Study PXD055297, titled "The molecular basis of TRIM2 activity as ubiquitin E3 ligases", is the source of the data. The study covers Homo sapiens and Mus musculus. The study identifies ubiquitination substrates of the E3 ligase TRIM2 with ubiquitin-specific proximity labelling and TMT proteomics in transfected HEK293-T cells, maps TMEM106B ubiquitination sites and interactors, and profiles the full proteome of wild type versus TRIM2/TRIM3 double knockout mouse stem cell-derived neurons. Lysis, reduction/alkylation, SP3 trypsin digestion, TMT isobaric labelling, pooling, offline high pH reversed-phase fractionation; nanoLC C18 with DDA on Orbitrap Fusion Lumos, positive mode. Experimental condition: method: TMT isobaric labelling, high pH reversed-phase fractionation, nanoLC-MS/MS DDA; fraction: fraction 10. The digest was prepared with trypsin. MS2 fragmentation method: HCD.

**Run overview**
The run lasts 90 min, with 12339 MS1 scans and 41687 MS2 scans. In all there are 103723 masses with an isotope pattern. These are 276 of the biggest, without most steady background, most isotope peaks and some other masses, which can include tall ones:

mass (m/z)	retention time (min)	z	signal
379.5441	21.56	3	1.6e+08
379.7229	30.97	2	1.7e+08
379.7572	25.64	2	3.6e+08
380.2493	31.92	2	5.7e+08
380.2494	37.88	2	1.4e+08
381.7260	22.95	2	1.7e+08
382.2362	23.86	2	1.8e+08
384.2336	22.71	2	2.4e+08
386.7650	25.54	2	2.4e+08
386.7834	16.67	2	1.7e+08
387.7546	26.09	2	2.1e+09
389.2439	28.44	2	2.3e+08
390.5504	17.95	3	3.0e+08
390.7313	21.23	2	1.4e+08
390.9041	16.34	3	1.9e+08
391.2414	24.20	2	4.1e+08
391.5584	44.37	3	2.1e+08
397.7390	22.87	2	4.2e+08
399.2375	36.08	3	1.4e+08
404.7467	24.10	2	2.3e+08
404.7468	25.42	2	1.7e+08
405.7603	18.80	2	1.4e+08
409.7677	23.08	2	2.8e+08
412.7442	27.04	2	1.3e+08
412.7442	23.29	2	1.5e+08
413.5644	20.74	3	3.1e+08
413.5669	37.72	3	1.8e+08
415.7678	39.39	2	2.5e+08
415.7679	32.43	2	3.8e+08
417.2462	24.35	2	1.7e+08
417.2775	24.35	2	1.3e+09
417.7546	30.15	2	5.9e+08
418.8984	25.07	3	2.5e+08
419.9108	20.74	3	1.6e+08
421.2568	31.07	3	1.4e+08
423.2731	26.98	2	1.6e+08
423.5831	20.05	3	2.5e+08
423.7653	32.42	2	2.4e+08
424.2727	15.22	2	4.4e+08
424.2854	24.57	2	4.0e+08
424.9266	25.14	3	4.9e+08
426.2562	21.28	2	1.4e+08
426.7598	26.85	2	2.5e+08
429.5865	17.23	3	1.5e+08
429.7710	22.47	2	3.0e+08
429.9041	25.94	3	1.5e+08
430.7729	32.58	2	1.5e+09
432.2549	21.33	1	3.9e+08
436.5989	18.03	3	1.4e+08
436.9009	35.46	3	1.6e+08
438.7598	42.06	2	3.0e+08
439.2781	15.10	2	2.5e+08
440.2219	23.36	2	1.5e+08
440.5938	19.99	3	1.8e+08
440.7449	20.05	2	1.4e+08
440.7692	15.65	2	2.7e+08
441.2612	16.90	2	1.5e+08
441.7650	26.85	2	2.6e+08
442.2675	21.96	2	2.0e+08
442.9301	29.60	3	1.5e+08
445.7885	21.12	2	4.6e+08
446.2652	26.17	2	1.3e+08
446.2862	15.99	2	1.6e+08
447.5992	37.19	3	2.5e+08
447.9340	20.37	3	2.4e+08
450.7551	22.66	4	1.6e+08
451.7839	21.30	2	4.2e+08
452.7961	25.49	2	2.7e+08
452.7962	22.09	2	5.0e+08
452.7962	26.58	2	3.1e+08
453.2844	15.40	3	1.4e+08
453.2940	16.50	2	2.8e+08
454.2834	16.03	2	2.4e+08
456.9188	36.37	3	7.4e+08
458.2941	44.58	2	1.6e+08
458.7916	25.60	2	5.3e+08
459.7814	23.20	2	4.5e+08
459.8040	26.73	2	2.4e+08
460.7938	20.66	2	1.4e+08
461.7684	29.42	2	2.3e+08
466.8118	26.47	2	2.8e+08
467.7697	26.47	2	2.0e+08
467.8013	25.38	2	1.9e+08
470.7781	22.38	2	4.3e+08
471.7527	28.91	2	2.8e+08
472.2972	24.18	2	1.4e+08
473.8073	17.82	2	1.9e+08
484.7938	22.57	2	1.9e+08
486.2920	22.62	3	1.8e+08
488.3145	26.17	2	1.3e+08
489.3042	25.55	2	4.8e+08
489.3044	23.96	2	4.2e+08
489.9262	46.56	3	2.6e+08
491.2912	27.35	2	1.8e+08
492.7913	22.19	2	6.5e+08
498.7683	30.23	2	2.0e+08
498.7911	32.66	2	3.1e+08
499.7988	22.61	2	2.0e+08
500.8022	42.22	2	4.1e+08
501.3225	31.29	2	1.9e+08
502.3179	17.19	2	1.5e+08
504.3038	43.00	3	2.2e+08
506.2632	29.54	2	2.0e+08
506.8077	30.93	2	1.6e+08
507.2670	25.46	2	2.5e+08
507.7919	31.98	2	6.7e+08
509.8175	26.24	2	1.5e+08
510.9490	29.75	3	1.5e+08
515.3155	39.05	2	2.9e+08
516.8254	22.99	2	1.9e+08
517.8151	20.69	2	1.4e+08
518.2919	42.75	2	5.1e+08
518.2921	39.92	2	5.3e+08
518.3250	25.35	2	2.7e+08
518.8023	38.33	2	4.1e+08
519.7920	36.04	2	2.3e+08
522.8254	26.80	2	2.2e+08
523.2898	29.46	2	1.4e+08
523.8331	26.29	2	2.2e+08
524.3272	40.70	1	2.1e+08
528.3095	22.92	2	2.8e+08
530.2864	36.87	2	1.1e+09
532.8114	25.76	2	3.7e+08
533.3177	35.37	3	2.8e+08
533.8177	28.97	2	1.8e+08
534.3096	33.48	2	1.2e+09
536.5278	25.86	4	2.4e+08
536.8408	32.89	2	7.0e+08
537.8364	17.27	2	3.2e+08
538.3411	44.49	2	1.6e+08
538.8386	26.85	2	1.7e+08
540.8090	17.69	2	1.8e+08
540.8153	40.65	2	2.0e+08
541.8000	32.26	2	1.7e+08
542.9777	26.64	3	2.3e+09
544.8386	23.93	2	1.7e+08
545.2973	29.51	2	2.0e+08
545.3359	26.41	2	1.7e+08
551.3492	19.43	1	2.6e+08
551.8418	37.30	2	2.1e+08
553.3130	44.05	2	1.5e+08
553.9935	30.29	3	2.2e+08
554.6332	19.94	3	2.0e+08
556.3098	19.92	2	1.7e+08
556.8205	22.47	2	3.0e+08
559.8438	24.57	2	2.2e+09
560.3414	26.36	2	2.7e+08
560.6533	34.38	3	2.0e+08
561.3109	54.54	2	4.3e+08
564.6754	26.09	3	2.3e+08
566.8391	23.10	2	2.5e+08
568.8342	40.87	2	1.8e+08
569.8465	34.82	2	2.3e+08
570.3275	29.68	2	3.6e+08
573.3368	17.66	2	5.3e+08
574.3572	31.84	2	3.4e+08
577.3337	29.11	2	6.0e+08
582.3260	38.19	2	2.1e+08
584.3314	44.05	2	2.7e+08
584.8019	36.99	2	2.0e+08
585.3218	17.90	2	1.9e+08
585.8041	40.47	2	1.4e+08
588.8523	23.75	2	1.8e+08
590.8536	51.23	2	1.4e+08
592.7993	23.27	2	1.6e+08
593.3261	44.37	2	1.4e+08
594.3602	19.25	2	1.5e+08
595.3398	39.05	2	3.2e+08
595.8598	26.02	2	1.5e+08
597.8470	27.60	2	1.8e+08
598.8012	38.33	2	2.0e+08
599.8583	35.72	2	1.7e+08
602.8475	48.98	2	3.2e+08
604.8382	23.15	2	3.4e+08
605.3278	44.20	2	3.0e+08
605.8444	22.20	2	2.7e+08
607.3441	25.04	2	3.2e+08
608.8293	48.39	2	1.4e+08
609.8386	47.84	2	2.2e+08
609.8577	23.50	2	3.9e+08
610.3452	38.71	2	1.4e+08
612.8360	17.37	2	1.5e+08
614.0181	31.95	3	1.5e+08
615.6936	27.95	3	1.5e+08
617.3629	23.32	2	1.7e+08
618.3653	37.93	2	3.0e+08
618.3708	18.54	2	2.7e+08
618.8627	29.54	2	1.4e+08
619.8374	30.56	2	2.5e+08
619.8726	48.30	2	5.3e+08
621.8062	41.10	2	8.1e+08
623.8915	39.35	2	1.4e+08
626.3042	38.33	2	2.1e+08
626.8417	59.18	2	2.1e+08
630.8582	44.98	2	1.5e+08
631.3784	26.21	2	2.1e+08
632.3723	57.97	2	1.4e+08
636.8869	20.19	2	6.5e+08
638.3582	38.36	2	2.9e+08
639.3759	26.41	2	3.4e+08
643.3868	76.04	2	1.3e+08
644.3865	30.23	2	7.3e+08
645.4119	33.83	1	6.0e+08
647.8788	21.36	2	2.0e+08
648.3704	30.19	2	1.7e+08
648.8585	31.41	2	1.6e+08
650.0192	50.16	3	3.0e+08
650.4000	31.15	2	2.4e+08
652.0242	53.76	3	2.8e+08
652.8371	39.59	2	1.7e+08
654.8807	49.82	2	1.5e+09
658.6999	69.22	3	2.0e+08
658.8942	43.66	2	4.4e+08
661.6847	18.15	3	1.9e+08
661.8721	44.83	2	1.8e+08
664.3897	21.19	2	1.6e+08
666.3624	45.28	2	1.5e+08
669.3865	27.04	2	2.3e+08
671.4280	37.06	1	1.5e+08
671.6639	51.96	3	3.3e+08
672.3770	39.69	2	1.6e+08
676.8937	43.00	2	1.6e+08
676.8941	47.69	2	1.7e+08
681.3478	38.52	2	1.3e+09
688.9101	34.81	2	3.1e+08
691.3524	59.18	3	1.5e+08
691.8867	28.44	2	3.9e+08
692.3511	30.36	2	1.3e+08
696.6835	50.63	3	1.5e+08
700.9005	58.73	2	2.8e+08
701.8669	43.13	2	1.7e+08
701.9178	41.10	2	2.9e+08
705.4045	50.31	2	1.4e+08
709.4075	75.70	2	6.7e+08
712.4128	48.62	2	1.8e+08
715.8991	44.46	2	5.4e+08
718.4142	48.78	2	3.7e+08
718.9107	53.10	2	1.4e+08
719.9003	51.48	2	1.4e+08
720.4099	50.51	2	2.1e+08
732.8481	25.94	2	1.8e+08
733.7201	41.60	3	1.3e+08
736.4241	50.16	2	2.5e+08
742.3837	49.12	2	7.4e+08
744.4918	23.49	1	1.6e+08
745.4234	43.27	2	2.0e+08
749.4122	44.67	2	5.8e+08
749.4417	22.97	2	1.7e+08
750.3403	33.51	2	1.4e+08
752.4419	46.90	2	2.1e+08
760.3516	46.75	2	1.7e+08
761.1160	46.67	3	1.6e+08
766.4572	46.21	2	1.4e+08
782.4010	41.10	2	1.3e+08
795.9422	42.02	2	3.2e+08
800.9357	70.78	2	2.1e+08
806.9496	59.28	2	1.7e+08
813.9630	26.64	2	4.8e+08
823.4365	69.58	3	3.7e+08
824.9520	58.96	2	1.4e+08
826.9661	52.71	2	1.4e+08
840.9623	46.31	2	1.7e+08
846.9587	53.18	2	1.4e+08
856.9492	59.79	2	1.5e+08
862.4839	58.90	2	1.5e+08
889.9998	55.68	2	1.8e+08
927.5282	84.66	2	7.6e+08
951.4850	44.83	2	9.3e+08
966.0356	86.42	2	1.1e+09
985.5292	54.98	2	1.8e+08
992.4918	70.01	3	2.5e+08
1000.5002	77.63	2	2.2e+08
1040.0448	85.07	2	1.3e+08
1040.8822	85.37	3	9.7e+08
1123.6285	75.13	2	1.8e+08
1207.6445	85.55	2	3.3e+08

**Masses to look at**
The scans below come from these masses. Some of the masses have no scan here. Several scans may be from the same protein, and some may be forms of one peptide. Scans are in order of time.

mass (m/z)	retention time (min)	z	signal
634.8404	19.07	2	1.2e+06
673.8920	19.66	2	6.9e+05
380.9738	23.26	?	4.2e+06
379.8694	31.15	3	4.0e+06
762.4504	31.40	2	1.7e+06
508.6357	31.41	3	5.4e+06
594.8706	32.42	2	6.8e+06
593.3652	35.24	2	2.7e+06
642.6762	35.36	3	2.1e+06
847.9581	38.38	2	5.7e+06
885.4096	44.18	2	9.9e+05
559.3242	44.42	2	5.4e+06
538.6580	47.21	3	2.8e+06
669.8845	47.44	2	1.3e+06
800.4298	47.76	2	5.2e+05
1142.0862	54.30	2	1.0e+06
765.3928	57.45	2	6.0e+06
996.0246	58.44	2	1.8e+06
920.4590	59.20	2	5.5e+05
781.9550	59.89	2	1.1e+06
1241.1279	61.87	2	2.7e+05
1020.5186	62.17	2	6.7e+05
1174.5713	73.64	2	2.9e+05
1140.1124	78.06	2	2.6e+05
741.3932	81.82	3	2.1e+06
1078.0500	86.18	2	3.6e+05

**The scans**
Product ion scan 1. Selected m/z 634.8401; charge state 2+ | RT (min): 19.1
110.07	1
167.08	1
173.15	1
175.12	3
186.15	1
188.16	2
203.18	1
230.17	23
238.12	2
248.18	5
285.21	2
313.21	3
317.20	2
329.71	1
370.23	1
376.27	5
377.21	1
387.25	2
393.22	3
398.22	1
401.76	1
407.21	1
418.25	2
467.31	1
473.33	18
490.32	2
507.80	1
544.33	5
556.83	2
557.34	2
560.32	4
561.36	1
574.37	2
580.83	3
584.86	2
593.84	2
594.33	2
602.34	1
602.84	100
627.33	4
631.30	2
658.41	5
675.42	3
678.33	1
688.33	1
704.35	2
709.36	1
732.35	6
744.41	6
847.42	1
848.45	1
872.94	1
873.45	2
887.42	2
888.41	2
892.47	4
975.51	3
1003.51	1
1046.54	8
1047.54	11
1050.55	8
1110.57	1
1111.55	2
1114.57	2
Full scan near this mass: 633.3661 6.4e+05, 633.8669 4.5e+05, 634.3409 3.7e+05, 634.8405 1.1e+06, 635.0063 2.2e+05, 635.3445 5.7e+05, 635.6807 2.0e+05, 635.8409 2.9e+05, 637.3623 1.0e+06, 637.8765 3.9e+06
Fragment assignments:
y1 +K[+229.1629] 376.27
y2 +P 473.33
y3 +T 574.37
y4 +T 675.42
y6 +GC[+57.0215] 892.47
b1 +[+229.1629]-M[+15.9949] 377.21
y3-NH3 557.34
y4-NH3 658.41
b4-CH4SO 631.30
b5-CH4SO 732.35
precursor-CH4SO 2+ 602.84
cleaved tag 230.17
Peptide call: [+229.1629]-M[+15.9949]GC[+57.0215]TTPK[+229.1629]
Posterior probability: 0.90

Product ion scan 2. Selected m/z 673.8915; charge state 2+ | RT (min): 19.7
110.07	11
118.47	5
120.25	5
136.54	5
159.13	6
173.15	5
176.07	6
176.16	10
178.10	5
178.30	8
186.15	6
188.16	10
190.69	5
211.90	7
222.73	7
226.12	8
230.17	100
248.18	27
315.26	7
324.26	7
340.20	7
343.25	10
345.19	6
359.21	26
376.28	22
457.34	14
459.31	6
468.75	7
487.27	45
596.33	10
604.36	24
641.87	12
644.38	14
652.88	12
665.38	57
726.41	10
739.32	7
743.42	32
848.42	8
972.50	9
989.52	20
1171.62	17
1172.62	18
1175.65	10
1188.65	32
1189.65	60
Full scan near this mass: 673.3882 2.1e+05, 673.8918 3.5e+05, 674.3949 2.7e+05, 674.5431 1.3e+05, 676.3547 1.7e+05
Fragment assignments: none made
Peptide call: no peptide assigned

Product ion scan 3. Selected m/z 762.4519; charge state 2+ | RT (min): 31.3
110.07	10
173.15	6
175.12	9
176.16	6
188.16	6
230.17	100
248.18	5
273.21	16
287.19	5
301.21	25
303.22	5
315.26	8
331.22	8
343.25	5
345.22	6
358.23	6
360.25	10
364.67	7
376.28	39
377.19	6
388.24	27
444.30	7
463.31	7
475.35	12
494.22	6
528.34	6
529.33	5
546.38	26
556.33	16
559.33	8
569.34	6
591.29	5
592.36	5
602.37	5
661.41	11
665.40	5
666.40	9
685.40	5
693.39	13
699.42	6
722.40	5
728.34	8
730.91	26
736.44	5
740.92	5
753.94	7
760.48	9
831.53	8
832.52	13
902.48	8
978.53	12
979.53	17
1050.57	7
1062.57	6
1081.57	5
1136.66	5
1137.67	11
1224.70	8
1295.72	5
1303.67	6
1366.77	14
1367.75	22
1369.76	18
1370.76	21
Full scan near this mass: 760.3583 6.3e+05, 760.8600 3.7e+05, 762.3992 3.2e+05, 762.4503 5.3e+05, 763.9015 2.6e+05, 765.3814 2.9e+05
Fragment assignments:
y1 +K[+229.1629] 376.28
y2 +V 475.35
y3 +A 546.38
y4 +D 661.41
y5 +V 760.48
y6 +A 831.53
y9 +PAH 1136.66
b1 +[+229.1629]-A 301.21
b2 +S 388.24
b4 +PA 556.33
b5 +H 693.39
b8 +AVD 978.53
a1 273.21
a2 360.25
a4 528.34
a5 665.40
precursor-NH3 2+ 753.94
internal PAHA 377.19
internal PAHAVD 591.29
imm H 110.07
cleaved tag 230.17
Peptide call: [+229.1629]-ASPAHAVDAVK[+229.1629]
Posterior probability: 0.99

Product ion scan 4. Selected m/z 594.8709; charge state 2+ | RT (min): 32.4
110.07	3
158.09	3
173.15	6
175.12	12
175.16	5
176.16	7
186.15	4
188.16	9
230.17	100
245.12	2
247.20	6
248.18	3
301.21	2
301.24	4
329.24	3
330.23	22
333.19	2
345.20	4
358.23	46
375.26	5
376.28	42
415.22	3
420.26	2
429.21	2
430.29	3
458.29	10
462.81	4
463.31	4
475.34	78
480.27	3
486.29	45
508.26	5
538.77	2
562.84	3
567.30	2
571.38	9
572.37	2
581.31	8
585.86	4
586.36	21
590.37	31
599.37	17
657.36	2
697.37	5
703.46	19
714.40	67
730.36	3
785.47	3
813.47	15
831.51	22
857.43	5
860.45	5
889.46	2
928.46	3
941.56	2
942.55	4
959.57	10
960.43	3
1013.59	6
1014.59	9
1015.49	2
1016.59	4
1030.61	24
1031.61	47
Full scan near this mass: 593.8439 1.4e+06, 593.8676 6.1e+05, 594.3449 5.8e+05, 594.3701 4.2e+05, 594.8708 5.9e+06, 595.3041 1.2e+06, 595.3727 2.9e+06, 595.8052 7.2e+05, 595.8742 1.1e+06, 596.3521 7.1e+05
Fragment assignments:
y1 +K[+229.1629] 376.28
y2 +V 475.34
y3 +D 590.37
y4 +L 703.46
y5 +Q 831.51
b1 +[+229.1629]-A 301.21
b2 +G 358.23
b3 +Q 486.29
b4 +L 599.37
b5 +D 714.40
b6 +V 813.47
b5-NH3 697.37
a2 330.23
a3 458.29
a4 571.38
a6 785.47
precursor-H2O 2+ 585.86
precursor-NH3 2+ 586.36
cleaved tag 230.17
Peptide call: [+229.1629]-AGQLDVK[+229.1629]
Posterior probability: 0.99

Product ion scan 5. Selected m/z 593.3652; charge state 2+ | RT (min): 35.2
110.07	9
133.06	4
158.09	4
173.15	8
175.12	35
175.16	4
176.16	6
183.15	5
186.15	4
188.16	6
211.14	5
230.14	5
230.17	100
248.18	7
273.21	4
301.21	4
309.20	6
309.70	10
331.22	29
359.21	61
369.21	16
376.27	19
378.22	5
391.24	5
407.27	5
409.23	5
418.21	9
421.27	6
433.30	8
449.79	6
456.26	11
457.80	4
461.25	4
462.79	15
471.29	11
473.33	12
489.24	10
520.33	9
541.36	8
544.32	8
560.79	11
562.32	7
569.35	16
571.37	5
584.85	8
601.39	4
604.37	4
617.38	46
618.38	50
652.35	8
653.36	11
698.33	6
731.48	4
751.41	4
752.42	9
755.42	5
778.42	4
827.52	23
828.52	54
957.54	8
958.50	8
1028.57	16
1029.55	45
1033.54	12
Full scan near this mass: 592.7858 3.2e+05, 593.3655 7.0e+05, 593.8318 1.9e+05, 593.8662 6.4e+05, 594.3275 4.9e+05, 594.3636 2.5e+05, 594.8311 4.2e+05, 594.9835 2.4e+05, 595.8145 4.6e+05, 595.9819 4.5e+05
Fragment assignments:
y1 +K[+229.1629] 376.27
y2 +G 433.30
y3 +S 520.33
y4 +P 617.38
y4 2+ 309.20
y6 +PL 827.52
b1 +[+229.1629]-E 359.21
b2 +P 456.26
b3 +L 569.35
a1 331.22
a3 541.36
precursor-NH3 2+ 584.85
cleaved tag 230.17
Peptide call: [+229.1629]-EPLPSGK[+229.1629]
Posterior probability: 0.80
Next best: other (0.20)

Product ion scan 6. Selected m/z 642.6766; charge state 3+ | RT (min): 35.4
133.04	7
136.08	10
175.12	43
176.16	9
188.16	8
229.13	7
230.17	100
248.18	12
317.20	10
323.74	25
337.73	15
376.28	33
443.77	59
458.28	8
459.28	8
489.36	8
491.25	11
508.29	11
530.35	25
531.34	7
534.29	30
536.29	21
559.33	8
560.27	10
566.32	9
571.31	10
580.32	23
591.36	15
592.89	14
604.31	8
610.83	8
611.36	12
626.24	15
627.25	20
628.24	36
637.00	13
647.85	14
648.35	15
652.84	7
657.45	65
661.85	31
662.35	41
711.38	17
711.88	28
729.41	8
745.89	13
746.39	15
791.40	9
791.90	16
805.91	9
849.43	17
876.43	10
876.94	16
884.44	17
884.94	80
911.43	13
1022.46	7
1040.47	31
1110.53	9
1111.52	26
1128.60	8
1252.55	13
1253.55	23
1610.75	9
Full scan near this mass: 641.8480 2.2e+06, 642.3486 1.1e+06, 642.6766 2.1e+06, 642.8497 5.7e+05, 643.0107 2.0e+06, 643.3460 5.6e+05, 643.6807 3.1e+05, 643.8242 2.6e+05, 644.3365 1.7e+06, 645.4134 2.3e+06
Fragment assignments:
y1 +R 175.12
y5 604.31
y8 +GSY 911.43
y9 +E 1040.47
y11 +PD 1252.55
b1 +[+229.1629]-S 317.20
b2 2+ +K[+229.1629] 337.73
b4 2+ +PD 443.77
b5 2+ +E 508.29
b7 2+ +GS 580.32
b8 2+ +Y 661.85
b9 2+ +V 711.38
b10 2+ +C[+57.0215] 791.40
y2-NH3 229.13
y9-H2O 1022.46
b7-H2O 2+ 571.31
b8-H2O 2+ 652.84
precursor-NH3 3+ 637.00
imm C(cam) 133.04
imm Y 136.08
cleaved tag 230.17
b8 2+ M+1 662.35
b9 2+ M+1 711.88
b10 2+ M+1 791.90
Peptide call: [+229.1629]-SK[+229.1629]PDEGSYVC[+57.0215]VAR
Posterior probability: 0.99

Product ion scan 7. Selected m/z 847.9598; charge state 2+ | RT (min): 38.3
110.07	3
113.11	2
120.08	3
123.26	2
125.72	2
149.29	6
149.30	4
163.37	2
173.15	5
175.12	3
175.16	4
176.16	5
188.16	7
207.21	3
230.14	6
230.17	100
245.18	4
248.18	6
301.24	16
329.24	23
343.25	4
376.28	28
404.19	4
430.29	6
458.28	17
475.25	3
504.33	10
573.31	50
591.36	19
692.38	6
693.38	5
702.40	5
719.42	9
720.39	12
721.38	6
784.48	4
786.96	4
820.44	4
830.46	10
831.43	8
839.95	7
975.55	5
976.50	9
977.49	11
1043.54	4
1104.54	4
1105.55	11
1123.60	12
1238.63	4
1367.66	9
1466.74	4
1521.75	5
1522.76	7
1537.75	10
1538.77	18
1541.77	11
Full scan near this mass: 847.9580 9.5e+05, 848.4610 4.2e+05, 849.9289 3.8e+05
Fragment assignments:
y1 +K[+229.1629] 376.28
y2 +Q 504.33
y3 +S 591.36
y4 +Q 719.42
y6 +QQ 975.55
b1 +[+229.1629]-V 329.24
b2 +E 458.28
b3 +D 573.31
b4 +F 720.39
b6 +QQ 976.50
b7 +Q 1104.54
y4-NH3 702.40
y5-NH3 830.46
a1 301.24
a2 430.29
a4 692.38
internal FQQ 404.19
imm F 120.08
cleaved tag 230.17
Peptide call: [+229.1629]-VEDFQQQSQK[+229.1629]
Posterior probability: 0.98

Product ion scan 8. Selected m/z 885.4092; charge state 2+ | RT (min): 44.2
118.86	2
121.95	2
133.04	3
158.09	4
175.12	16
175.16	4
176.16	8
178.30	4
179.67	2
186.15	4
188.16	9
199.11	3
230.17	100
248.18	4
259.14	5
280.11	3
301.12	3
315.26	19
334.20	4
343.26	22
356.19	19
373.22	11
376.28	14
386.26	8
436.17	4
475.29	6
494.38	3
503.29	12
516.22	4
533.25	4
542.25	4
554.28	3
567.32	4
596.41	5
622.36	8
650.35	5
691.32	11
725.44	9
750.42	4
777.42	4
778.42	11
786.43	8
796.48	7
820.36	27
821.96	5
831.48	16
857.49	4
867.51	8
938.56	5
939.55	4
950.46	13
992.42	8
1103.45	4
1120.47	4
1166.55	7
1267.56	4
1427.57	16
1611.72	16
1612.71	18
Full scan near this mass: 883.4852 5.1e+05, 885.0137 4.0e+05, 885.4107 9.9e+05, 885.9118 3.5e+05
Fragment assignments:
y1 +R 175.12
y3 +PT 373.22
y4 +C[+57.0215] 533.25
y6 +SA 691.32
y7 +E 820.36
y9 +GD 992.42
y10 +Q 1120.47
y11 +F 1267.56
y12 +C[+57.0215] 1427.57
b1 +[+229.1629]-I 343.26
b2 +C[+57.0215] 503.29
b3 +F 650.35
b4 +Q 778.42
b6 +GD 950.46
b8 +ES 1166.55
y1-NH3 158.09
y2-NH3 259.14
y3-NH3 356.19
y4-NH3 516.22
y10-NH3 1103.45
a1 315.26
a2 475.29
a3 622.36
a4 750.42
internal PT 199.11
internal QGD 301.12
internal C[+57.0215]FQ 436.17
imm C(cam) 133.04
cleaved tag 230.17
Peptide call: [+229.1629]-IC[+57.0215]FQGDESAC[+57.0215]PTR
Posterior probability: 0.99

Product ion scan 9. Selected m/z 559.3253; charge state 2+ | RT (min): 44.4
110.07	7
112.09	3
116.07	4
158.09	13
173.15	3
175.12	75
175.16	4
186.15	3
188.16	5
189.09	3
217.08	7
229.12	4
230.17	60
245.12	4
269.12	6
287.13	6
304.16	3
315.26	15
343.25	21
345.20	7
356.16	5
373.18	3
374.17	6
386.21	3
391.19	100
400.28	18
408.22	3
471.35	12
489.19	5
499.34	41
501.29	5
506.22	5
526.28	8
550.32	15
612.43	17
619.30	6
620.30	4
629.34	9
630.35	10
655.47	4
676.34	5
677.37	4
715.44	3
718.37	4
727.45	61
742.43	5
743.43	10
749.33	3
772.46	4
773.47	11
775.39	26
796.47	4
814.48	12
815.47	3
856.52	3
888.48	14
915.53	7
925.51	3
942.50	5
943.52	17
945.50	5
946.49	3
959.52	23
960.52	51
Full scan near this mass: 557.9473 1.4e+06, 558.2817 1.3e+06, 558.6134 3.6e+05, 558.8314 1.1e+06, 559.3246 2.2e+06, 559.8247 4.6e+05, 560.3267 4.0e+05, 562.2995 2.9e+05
Fragment assignments:
y1 +R 175.12
y2 +E 304.16
y3 +S 391.19
y4 +D 506.22
y5 +I 619.30
y6 +V 718.37
y7 +G 775.39
b1 +[+229.1629]-L 343.25
b2 +G 400.28
b3 +V 499.34
b4 +I 612.43
b5 +D 727.45
b6 +S 814.48
y1-NH3 158.09
y2-NH3 287.13
y3-H2O 373.18
y3-NH3 374.17
y4-NH3 489.19
b6-H2O 796.47
b7-H2O 925.51
a1 315.26
a3 471.35
precursor-H2O 2+ 550.32
internal SE-CO 189.09
internal SE 217.08
internal ID 229.12
imm R-NH3 112.09
cleaved tag 230.17
Peptide call: [+229.1629]-LGVIDSER
Posterior probability: 0.99

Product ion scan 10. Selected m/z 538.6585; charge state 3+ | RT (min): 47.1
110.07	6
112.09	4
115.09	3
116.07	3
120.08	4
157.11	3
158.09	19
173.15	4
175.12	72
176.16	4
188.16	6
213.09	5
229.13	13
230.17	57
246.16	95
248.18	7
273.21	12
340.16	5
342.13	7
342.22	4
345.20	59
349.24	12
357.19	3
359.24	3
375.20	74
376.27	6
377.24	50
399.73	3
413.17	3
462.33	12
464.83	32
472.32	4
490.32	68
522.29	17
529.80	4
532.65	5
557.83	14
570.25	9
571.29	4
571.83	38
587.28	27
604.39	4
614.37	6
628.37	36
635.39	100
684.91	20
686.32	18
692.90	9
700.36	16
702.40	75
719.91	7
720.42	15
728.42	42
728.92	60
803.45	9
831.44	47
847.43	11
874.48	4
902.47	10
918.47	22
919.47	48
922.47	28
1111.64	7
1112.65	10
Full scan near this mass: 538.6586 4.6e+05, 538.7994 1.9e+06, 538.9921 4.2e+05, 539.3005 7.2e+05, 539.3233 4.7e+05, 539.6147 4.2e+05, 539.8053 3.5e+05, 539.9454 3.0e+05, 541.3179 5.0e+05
Fragment assignments:
y1 +R 175.12
y2 +A 246.16
y3 +L 359.24
y6 2+ +K[+229.1629]VI 464.83
y9 2+ +PED 635.39
b1 +[+229.1629]-D 345.20
b3 +PE 571.29
b4 +D 686.32
b5 2+ +K[+229.1629] 522.29
b6 2+ +V 571.83
b7 2+ +I 628.37
b8 2+ +L 684.91
y1-H2O 157.11
y1-NH3 158.09
y2-NH3 229.13
y3-NH3 342.22
precursor-H2O 3+ 532.65
internal PED 342.13
imm R-NH3 112.09
cleaved tag 230.17
Peptide call: [+229.1629]-DPEDK[+229.1629]VILAR
Posterior probability: 0.99

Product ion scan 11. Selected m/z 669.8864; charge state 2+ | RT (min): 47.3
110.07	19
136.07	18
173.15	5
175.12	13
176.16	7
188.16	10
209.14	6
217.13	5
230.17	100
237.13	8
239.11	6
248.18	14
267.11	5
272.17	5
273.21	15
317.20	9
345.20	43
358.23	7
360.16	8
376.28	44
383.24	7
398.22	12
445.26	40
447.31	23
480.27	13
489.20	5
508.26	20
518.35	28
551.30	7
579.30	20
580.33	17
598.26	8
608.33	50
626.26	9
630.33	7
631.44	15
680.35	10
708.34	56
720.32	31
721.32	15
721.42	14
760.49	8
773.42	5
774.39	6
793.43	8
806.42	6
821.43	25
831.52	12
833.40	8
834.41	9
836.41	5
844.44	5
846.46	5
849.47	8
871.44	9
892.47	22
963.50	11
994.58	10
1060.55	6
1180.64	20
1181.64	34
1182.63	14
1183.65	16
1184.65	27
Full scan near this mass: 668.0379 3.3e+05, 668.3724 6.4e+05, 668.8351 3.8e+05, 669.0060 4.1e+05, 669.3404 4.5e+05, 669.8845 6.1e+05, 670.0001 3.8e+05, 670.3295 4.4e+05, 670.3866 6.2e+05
Fragment assignments:
y1 +K[+229.1629] 376.28
y2 +A 447.31
y3 +A 518.35
y4 +I 631.44
y5 +E 760.49
y6 +A 831.52
y7 +Y 994.58
b1 +[+229.1629]-D 345.20
b2 +Y 508.26
b3 +A 579.30
b4 +E 708.34
b5 +I 821.43
b6 +A 892.47
b7 +A 963.50
a1 317.20
a2 480.27
a3 551.30
a4 680.35
a5 793.43
imm Y 136.07
cleaved tag 230.17
Peptide call: [+229.1629]-DYAEIAAK[+229.1629]
Posterior probability: 0.99

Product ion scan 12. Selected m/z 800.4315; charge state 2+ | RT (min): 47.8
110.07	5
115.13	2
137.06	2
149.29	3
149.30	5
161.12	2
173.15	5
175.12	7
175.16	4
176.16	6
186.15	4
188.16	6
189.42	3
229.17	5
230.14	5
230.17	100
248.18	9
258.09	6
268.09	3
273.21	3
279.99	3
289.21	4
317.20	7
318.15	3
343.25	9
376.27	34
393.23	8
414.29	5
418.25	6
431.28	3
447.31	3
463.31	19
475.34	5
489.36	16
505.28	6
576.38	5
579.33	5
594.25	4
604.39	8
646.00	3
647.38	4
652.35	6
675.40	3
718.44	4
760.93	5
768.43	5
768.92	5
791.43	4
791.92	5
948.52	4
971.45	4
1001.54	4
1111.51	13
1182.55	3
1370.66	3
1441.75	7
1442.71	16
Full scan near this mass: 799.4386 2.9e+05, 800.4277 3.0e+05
Fragment assignments:
y1 +K[+229.1629] 376.27
y2 +L 489.36
y3 +D 604.39
y6 +TEN 948.52
b1 +[+229.1629]-S 317.20
b2 +T 418.25
b3 +S 505.28
b4 +F 652.35
b8 1111.51
a1 289.21
precursor-H2O 2+ 791.43
precursor-NH3 2+ 791.92
cleaved tag 230.17
Peptide call: [+229.1629]-STSFTENDLK[+229.1629]
Posterior probability: 0.99

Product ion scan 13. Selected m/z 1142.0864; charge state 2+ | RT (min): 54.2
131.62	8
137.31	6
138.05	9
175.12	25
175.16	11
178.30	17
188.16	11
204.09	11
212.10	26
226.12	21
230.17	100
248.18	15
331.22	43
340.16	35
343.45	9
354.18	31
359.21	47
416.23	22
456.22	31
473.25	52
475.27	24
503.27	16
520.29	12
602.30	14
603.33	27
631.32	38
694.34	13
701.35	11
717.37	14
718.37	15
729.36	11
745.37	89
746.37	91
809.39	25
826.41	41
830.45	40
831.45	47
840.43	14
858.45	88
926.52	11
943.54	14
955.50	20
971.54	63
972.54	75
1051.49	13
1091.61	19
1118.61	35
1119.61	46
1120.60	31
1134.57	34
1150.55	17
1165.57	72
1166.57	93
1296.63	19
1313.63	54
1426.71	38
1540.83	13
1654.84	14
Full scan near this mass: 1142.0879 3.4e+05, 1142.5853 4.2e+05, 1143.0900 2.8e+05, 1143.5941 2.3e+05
Fragment assignments:
y1 +R 175.12
y4 +PNS 473.25
y6 +QQ 729.36
y7 +P 826.41
y10 +PNQ 1165.57
b1 +[+229.1629]-E 359.21
b2 +G 416.23
b3 +S 503.27
b4 +Q 631.32
b5 +N 745.37
b6 +L 858.45
b7 +L 971.54
b8 +F 1118.61
y4-NH3 456.22
y7-NH3 809.39
y9-NH3 1051.49
a1 331.22
a3 475.27
a4 603.33
a5 717.37
a6 830.45
a7 943.54
internal PN 212.10
internal QP 226.12
internal PNQ 340.16
internal QPQ 354.18
cleaved tag 230.17
b7 M+1 972.54
b8 M+1 1119.61
y10 M+1 1166.57
Peptide call: [+229.1629]-EGSQNLLFPNQPQQPNSR
Posterior probability: 0.99

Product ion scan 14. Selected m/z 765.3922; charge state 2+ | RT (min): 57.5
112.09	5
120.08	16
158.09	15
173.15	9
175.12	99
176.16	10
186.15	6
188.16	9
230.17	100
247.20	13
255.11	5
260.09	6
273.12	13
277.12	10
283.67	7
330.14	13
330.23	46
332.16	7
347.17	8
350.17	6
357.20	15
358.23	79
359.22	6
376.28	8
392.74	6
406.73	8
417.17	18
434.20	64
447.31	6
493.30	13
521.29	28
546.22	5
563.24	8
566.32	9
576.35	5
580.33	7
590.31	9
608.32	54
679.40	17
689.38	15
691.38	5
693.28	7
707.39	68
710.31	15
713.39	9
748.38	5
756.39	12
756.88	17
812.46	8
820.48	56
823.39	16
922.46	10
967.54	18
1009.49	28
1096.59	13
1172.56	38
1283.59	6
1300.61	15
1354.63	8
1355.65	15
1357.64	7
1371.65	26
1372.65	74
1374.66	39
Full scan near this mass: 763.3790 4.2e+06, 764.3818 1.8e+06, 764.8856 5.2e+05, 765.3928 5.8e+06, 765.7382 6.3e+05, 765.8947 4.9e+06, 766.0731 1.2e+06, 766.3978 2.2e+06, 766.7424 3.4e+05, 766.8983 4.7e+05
Fragment assignments:
y1 +R 175.12
y3 +GD 347.17
y4 +S 434.20
y5 +E 563.24
y6 +F 710.31
y7 +I 823.39
y8 +V 922.46
y9 +S 1009.49
y10 +Y 1172.56
b1 +[+229.1629]-Q 358.23
b2 +Y 521.29
b3 +S 608.32
b4 +V 707.39
b5 +I 820.48
b6 +F 967.54
b7 +E 1096.59
y1-NH3 158.09
y2-NH3 273.12
y3-NH3 330.14
y4-NH3 417.17
y5-NH3 546.22
y6-NH3 693.28
b3-H2O 590.31
b4-H2O 689.38
a1 330.23
a2 493.30
a3 580.33
a4 679.40
precursor-H2O 2+ 756.39
precursor-NH3 2+ 756.88
internal SGD 260.09
internal FE 277.12
internal YSV-H2O 332.16
internal YSV 350.17
imm R-NH3 112.09
imm F 120.08
cleaved tag 230.17
Peptide call: [+229.1629]-QYSVIFESGDR
Posterior probability: 0.99

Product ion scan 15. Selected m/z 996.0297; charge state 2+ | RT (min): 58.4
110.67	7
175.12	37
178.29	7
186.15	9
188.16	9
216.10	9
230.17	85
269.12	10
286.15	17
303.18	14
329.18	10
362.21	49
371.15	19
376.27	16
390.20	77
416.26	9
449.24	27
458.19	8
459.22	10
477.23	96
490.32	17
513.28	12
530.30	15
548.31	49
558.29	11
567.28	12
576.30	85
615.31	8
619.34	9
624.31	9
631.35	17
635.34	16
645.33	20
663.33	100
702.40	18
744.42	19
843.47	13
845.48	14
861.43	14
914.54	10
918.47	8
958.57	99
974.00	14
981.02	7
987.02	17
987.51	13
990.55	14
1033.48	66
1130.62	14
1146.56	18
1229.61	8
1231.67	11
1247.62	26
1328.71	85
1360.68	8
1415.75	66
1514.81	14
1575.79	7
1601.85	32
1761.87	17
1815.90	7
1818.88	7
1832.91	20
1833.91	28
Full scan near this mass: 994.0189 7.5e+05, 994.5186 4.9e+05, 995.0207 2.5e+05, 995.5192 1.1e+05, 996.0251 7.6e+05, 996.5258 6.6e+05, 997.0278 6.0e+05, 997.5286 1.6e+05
Fragment assignments:
y1 +R 175.12
y2 +Q 303.18
y3 +I 416.26
y4 +N 530.30
y5 +T 631.35
y7 +TI 845.48
y8 +L 958.57
y10 +GD 1130.62
y11 +T 1231.67
y12 +P 1328.71
y13 +S 1415.75
y14 +V 1514.81
y15 +S 1601.85
b1 +[+229.1629]-C[+57.0215] 390.20
b2 +S 477.23
b3 +V 576.30
b4 +S 663.33
b6 +PT 861.43
b8 +GD 1033.48
b9 +L 1146.56
b10 +T 1247.62
b11 +I 1360.68
b13 +TN 1575.79
y2-NH3 286.15
y4-NH3 513.28
b2-H2O 459.22
b3-H2O 558.29
b10-H2O 1229.61
a1 362.21
a2 449.24
a3 548.31
a4 635.34
precursor-H2O 2+ 987.02
precursor-NH3 2+ 987.51
internal TN 216.10
internal ITN 329.18
internal PTGD 371.15
cleaved tag 230.17
Peptide call: [+229.1629]-C[+57.0215]SVSPTGDLTITNIQR
Posterior probability: 0.90

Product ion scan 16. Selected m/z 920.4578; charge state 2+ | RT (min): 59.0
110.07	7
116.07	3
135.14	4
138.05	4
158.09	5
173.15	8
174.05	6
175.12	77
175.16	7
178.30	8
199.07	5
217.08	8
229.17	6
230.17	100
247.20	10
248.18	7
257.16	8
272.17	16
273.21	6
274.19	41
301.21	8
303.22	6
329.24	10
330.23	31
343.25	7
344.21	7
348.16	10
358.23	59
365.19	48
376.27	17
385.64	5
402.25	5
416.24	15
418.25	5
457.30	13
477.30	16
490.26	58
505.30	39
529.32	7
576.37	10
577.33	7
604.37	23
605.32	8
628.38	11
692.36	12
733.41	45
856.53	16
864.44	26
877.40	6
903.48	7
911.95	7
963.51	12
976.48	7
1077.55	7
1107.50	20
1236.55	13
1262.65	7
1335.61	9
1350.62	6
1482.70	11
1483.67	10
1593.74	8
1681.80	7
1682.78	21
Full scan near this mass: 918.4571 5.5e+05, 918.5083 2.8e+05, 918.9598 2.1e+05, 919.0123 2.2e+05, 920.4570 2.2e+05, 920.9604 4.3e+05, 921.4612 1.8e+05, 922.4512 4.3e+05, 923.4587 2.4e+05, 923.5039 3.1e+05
Fragment assignments:
y1 +R 175.12
y2 +V 274.19
y4 +SE 490.26
y8 877.40
y9 +V 976.48
y10 +M 1107.50
y11 +E 1236.55
y12 +V 1335.61
y13 +F 1482.70
b1 +[+229.1629]-Q 358.23
b2 +F 505.30
b3 +V 604.37
b4 +E 733.41
b5 +M 864.44
b6 +V 963.51
b7 +N 1077.55
y1-NH3 158.09
y2-NH3 257.16
a1 330.23
a2 477.30
a3 576.37
precursor-NH3 2+ 911.95
internal TD-H2O 199.07
internal TD 217.08
cleaved tag 230.17
Peptide call: [+229.1629]-QFVEMVNGTDSEVR
Posterior probability: 0.99

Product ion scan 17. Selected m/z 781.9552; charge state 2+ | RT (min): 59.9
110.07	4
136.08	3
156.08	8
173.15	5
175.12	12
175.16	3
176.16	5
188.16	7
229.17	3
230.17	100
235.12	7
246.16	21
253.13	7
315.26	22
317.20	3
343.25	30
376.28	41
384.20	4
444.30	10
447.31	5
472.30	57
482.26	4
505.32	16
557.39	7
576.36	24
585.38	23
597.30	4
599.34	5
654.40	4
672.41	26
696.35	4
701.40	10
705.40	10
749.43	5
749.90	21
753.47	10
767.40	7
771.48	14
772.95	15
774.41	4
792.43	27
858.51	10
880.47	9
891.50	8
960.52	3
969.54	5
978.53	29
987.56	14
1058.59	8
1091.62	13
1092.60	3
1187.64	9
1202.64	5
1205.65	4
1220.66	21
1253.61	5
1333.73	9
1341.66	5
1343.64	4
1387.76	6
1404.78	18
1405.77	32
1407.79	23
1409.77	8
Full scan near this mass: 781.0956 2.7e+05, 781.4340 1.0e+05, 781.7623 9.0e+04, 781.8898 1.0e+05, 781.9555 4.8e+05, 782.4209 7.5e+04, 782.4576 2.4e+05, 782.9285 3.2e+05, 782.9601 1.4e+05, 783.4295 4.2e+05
Fragment assignments:
y1 +K[+229.1629] 376.28
y2 +E 505.32
y3 +A 576.36
y4 +E 705.40
y5 +S 792.43
y6 +V 891.50
y7 +S 978.53
y8 +I 1091.62
y9 +E 1220.66
b1 +[+229.1629]-I 343.25
b2 +E 472.30
b3 +I 585.38
b4 +S 672.41
b5 +V 771.48
b6 +S 858.51
b7 +E 987.56
b8 +A 1058.59
b9 +E 1187.64
y7-H2O 960.52
y9-H2O 1202.64
b4-H2O 654.40
b5-H2O 753.47
b7-H2O 969.54
a1 315.26
a2 444.30
a3 557.39
precursor-H2O 2+ 772.95
cleaved tag 230.17
Peptide call: [+229.1629]-IEISVSEAEK[+229.1629]
Posterior probability: 0.99

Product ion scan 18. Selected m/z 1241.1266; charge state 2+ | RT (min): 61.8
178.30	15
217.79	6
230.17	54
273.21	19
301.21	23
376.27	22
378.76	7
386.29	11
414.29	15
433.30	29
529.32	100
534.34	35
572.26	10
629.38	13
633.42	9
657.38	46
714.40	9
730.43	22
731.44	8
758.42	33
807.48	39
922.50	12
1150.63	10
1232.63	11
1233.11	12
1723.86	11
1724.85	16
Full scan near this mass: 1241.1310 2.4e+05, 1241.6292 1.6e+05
Fragment assignments:
y1 +K[+229.1629] 376.27
y2 +G 433.30
y3 +T 534.34
y4 +V 633.42
y6 +SS 807.48
y7 +D 922.50
b1 +[+229.1629]-A 301.21
b2 +L 414.29
b3 +D 529.32
b4 +Q 657.38
b5 +T 758.42
a1 273.21
a2 386.29
a4 629.38
a5 730.43
cleaved tag 230.17
Peptide call: [+229.1629]-ALDQTPGSSMDNLDSSVTGK[+229.1629]
Posterior probability: 0.99

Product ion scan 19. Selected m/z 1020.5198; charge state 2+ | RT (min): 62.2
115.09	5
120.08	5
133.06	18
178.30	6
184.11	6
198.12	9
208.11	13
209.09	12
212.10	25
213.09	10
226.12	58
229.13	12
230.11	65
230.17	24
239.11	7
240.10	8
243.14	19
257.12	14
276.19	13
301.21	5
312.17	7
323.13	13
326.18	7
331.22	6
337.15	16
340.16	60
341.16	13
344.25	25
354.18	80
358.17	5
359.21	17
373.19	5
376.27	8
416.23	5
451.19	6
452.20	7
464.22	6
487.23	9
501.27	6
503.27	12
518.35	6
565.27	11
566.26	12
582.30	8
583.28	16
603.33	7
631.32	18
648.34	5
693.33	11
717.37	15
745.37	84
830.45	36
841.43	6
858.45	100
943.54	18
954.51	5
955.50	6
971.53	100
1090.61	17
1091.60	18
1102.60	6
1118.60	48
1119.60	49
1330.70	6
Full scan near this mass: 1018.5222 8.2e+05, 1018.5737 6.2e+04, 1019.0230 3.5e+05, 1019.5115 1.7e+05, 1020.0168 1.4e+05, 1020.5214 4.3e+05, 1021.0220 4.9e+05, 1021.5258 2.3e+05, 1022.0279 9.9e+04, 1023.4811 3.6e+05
Relative to scan 13, the neutral mass is about 243.13 Da lighter. Shared peaks include scan 13's b1, b2, b3, b4, b5, b6, b7 and b8. Moved by the same mass: that scan's y4 to 230.11 (y2 here), y7 to 583.28 (y5 here).
Fragment assignments:
y1 +N 133.06
y2 +P 230.11
y3 +Q 358.17
y5 +PQ 583.28
b1 +[+229.1629]-E 359.21
b2 +G 416.23
b3 +S 503.27
b4 +Q 631.32
b5 +N 745.37
b6 +L 858.45
b7 +L 971.53
b8 +F 1118.60
y2-H2O 212.10
y2-NH3 213.09
y3-H2O 340.16
b6-NH3 841.43
b7-NH3 954.51
a1 331.22
a4 603.33
a5 717.37
a6 830.45
a7 943.54
a8 1090.61
internal QP-CO 198.12
internal QP 226.12
internal QQ-CO 229.13
internal QQ 257.12
internal QPQ 354.18
internal FPNQ 487.23
internal PNQPQ 565.27
internal PNQPQQ 693.33
imm F 120.08
cleaved tag 230.17
a8 M+1 1091.60
b8 M+1 1119.60
Peptide call: [+229.1629]-EGSQNLLFPNQPQQPN
Posterior probability: 0.99

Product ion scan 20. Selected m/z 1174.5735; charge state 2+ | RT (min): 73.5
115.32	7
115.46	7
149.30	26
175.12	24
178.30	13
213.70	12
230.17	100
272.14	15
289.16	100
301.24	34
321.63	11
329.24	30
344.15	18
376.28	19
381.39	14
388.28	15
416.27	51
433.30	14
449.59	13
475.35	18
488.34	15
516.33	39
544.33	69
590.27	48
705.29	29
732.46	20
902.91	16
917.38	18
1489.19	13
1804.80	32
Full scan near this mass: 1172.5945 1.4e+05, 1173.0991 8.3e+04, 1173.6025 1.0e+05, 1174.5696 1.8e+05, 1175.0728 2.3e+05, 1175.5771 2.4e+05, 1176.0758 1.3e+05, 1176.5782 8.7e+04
Fragment assignments:
y1 +R 175.12
y2 +N 289.16
y4 +WD 590.27
y5 +D 705.29
y7 +PD 917.38
y16 1804.80
y16 2+ 902.91
b1 +[+229.1629]-V 329.24
b2 +S 416.27
b3 +Q 544.33
y2-NH3 272.14
a1 301.24
a3 516.33
cleaved tag 230.17
Peptide call: [+229.1629]-VSQPPGTTSFSLPDDWDNR
Posterior probability: 0.90

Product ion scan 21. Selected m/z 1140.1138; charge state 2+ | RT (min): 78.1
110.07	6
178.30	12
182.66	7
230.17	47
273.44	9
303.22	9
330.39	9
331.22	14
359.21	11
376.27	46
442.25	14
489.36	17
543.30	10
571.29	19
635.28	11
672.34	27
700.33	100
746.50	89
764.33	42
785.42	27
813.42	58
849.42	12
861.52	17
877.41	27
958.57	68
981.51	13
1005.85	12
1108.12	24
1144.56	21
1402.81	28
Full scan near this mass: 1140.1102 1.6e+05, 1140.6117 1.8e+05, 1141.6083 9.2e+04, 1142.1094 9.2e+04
Fragment assignments:
y1 +K[+229.1629] 376.27
y2 +L 489.36
y5 +GTV 746.50
y6 +N[+0.9840] 861.52
y7 +P 958.57
y11 1402.81
b1 +[+229.1629]-E 359.21
b3 +M[+15.9949]E 635.28
b4 +E 764.33
b5 +I 877.41
b2-CH4SO 442.25
b3-CH4SO 571.29
b4-CH4SO 700.33
b5-CH4SO 813.42
b7-CH4SO 981.51
b8-CH4SO 1144.56
a1 331.22
a5 849.42
precursor-CH4SO 2+ 1108.12
cleaved tag 230.17
Peptide call: [+229.1629]-EM[+15.9949]EEIPAYLPN[+0.9840]GTVLK[+229.1629]
Posterior probability: 0.99

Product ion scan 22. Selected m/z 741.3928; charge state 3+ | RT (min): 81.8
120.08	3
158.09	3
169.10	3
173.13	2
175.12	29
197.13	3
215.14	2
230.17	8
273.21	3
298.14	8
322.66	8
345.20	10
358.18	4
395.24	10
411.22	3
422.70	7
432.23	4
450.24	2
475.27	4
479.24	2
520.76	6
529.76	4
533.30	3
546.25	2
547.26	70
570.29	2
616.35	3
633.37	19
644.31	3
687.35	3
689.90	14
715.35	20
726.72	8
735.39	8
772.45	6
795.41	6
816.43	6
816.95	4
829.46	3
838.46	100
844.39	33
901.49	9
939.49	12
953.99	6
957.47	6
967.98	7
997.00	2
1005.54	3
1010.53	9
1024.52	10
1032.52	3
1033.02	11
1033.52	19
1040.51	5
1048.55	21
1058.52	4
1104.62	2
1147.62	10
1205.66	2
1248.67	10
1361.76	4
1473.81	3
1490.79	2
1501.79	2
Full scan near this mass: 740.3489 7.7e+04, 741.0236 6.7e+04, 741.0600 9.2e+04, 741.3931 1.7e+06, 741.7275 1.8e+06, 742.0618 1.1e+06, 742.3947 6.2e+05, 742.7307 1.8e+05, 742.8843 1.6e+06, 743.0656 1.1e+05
Fragment assignments:
y1 +R 175.12
y5 633.37
y6 2+ +R 395.24
y8 2+ +FE 533.30
y11 2+ +LTV 689.90
y14 2+ +PAE 838.46
y16 2+ +SD 939.49
b1 +[+229.1629]-D 345.20
b2 +S 432.23
b3 +D 547.26
b4 +P 644.31
b5 +A 715.35
b6 +E 844.39
b7 +L 957.47
b8 +T 1058.52
b12 2+ 795.41
b15 2+ +PTF 967.98
b16 2+ +L 1024.52
y1-NH3 158.09
y5-NH3 616.35
y6-NH3 772.45
y7-NH3 901.49
y8-NH3 1048.55
y9-NH3 1147.62
y10-NH3 1248.67
y11-NH3 1361.76
y12-NH3 1490.79
y14-H2O 2+ 829.46
b8-H2O 1040.51
a5 687.35
precursor-H2O 3+ 735.39
internal PA 169.10
internal LT-H2O 197.13
internal LT 215.14
internal PAE 298.14
internal PAEL 411.22
imm F 120.08
cleaved tag 230.17
Peptide call: [+229.1629]-DSDPAELTVFERPTFLR
Posterior probability: 0.99

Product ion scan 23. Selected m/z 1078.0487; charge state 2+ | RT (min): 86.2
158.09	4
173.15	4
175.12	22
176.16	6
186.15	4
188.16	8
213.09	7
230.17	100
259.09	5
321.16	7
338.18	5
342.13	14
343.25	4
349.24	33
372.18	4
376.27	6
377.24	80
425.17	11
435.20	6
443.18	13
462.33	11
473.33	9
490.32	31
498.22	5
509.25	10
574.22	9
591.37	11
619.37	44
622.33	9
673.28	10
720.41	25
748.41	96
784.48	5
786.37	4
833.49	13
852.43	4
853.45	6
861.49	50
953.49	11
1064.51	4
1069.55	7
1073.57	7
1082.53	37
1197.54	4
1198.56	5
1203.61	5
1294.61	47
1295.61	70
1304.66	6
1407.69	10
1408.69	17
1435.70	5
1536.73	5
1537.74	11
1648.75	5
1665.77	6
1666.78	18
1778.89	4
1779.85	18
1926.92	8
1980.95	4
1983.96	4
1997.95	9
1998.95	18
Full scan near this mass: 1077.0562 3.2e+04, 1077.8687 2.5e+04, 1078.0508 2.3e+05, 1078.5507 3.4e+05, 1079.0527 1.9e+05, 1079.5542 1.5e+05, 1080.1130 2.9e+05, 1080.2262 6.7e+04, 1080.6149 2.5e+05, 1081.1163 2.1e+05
Fragment assignments:
y1 +R 175.12
y2 +Y 338.18
y4 +GN 509.25
y5 +I 622.33
y7 +MV 852.43
y8 +T 953.49
y9 +E 1082.53
y11 +PD 1294.61
y12 +I 1407.69
y13 +E 1536.73
y14 +E 1665.77
b1 +[+229.1629]-F 377.24
b2 +I 490.32
b3 +E 619.37
b4 +E 748.41
b5 +I 861.49
b7 +PD 1073.57
y1-NH3 158.09
y2-NH3 321.16
y3-NH3 435.20
y9-H2O 1064.51
y14-NH3 1648.75
a1 349.24
a2 462.33
a3 591.37
a4 720.41
a5 833.49
precursor-NH3 2+ 1069.55
internal PD 213.09
internal EE 259.09
internal PDE 342.13
internal PDET 443.18
internal PDETM 574.22
internal PDETMV 673.28
cleaved tag 230.17
y11 M+1 1295.61
Peptide call: [+229.1629]-FIEEIPDETMVIGNYR
Posterior probability: 0.99

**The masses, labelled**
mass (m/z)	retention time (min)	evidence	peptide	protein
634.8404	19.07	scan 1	[+229.1629]-M[+15.9949]GC[+57.0215]TTPK[+229.1629]	Kdm5b
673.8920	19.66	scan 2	unknown	-
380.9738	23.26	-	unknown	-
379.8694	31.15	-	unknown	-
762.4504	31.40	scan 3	[+229.1629]-ASPAHAVDAVK[+229.1629]	Eif3b
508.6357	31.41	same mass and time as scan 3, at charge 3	[+229.1629]-ASPAHAVDAVK[+229.1629]	Eif3b
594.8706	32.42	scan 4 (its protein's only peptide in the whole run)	[+229.1629]-AGQLDVK[+229.1629]	AHNAK2 (rests on one peptide)
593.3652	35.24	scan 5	[+229.1629]-EPLPSGK[+229.1629] (uncertain)	Kdm5b, if the peptide is right
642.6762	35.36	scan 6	[+229.1629]-SK[+229.1629]PDEGSYVC[+57.0215]VAR	Robo2
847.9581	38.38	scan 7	[+229.1629]-VEDFQQQSQK[+229.1629]	Kdm5b
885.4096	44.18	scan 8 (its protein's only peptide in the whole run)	[+229.1629]-IC[+57.0215]FQGDESAC[+57.0215]PTR	Zcchc3 (rests on one peptide)
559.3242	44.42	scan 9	[+229.1629]-LGVIDSER	Kdm5b
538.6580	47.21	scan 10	[+229.1629]-DPEDK[+229.1629]VILAR	Tmed9
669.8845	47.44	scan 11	[+229.1629]-DYAEIAAK[+229.1629]	Tmed9
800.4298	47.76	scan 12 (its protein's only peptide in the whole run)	[+229.1629]-STSFTENDLK[+229.1629]	Synpo (rests on one peptide)
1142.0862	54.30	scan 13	[+229.1629]-EGSQNLLFPNQPQQPNSR	Robo2
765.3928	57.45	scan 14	[+229.1629]-QYSVIFESGDR	Eif3b
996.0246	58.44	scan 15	[+229.1629]-C[+57.0215]SVSPTGDLTITNIQR	Robo2
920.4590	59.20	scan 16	[+229.1629]-QFVEMVNGTDSEVR	Ranbp10
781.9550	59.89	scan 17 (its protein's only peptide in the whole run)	[+229.1629]-IEISVSEAEK[+229.1629]	Snx4 (rests on one peptide)
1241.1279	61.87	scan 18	[+229.1629]-ALDQTPGSSMDNLDSSVTGK[+229.1629]	Robo2
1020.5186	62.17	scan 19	[+229.1629]-EGSQNLLFPNQPQQPN	Robo2
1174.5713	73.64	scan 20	[+229.1629]-VSQPPGTTSFSLPDDWDNR	Kdm5b
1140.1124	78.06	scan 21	[+229.1629]-EM[+15.9949]EEIPAYLPN[+0.9840]GTVLK[+229.1629]	Kdm5b
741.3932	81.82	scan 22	[+229.1629]-DSDPAELTVFERPTFLR	Robo2
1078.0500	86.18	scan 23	[+229.1629]-FIEEIPDETMVIGNYR	Tmed9 (or a close relative)

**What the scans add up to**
- Scans 1, 7, 9, 20 and 21: 5 peptides of Lysine-specific demethylase 5B (Kdm5b, Q80Y84). These scans cover residues 260-266, 672-679, 869-878, 996-1011 and 1304-1322 of its 1544 residues. Scan 5 may belong here too.
- Scans 3 and 14: 2 peptides of Eukaryotic translation initiation factor 3 subunit B (Eif3b, Q8JZQ9). These scans cover residues 227-237 and 294-304 of its 803 residues.
- Scans 6, 13, 15, 18, 19 and 22: 6 peptides of Roundabout homolog 2 (Robo2, Q7TPD3). These scans cover residues 101-113, 213-229, 354-387 and 1239-1258 of its 1470 residues.
- Scans 10, 11 and 23: 3 peptides of Transmembrane emp24 domain-containing protein 9 (Tmed9, Q99KF1). These scans cover residues 50-65, 91-100 and 151-158 of its 235 residues. 1 of the peptides could also come from a close relative.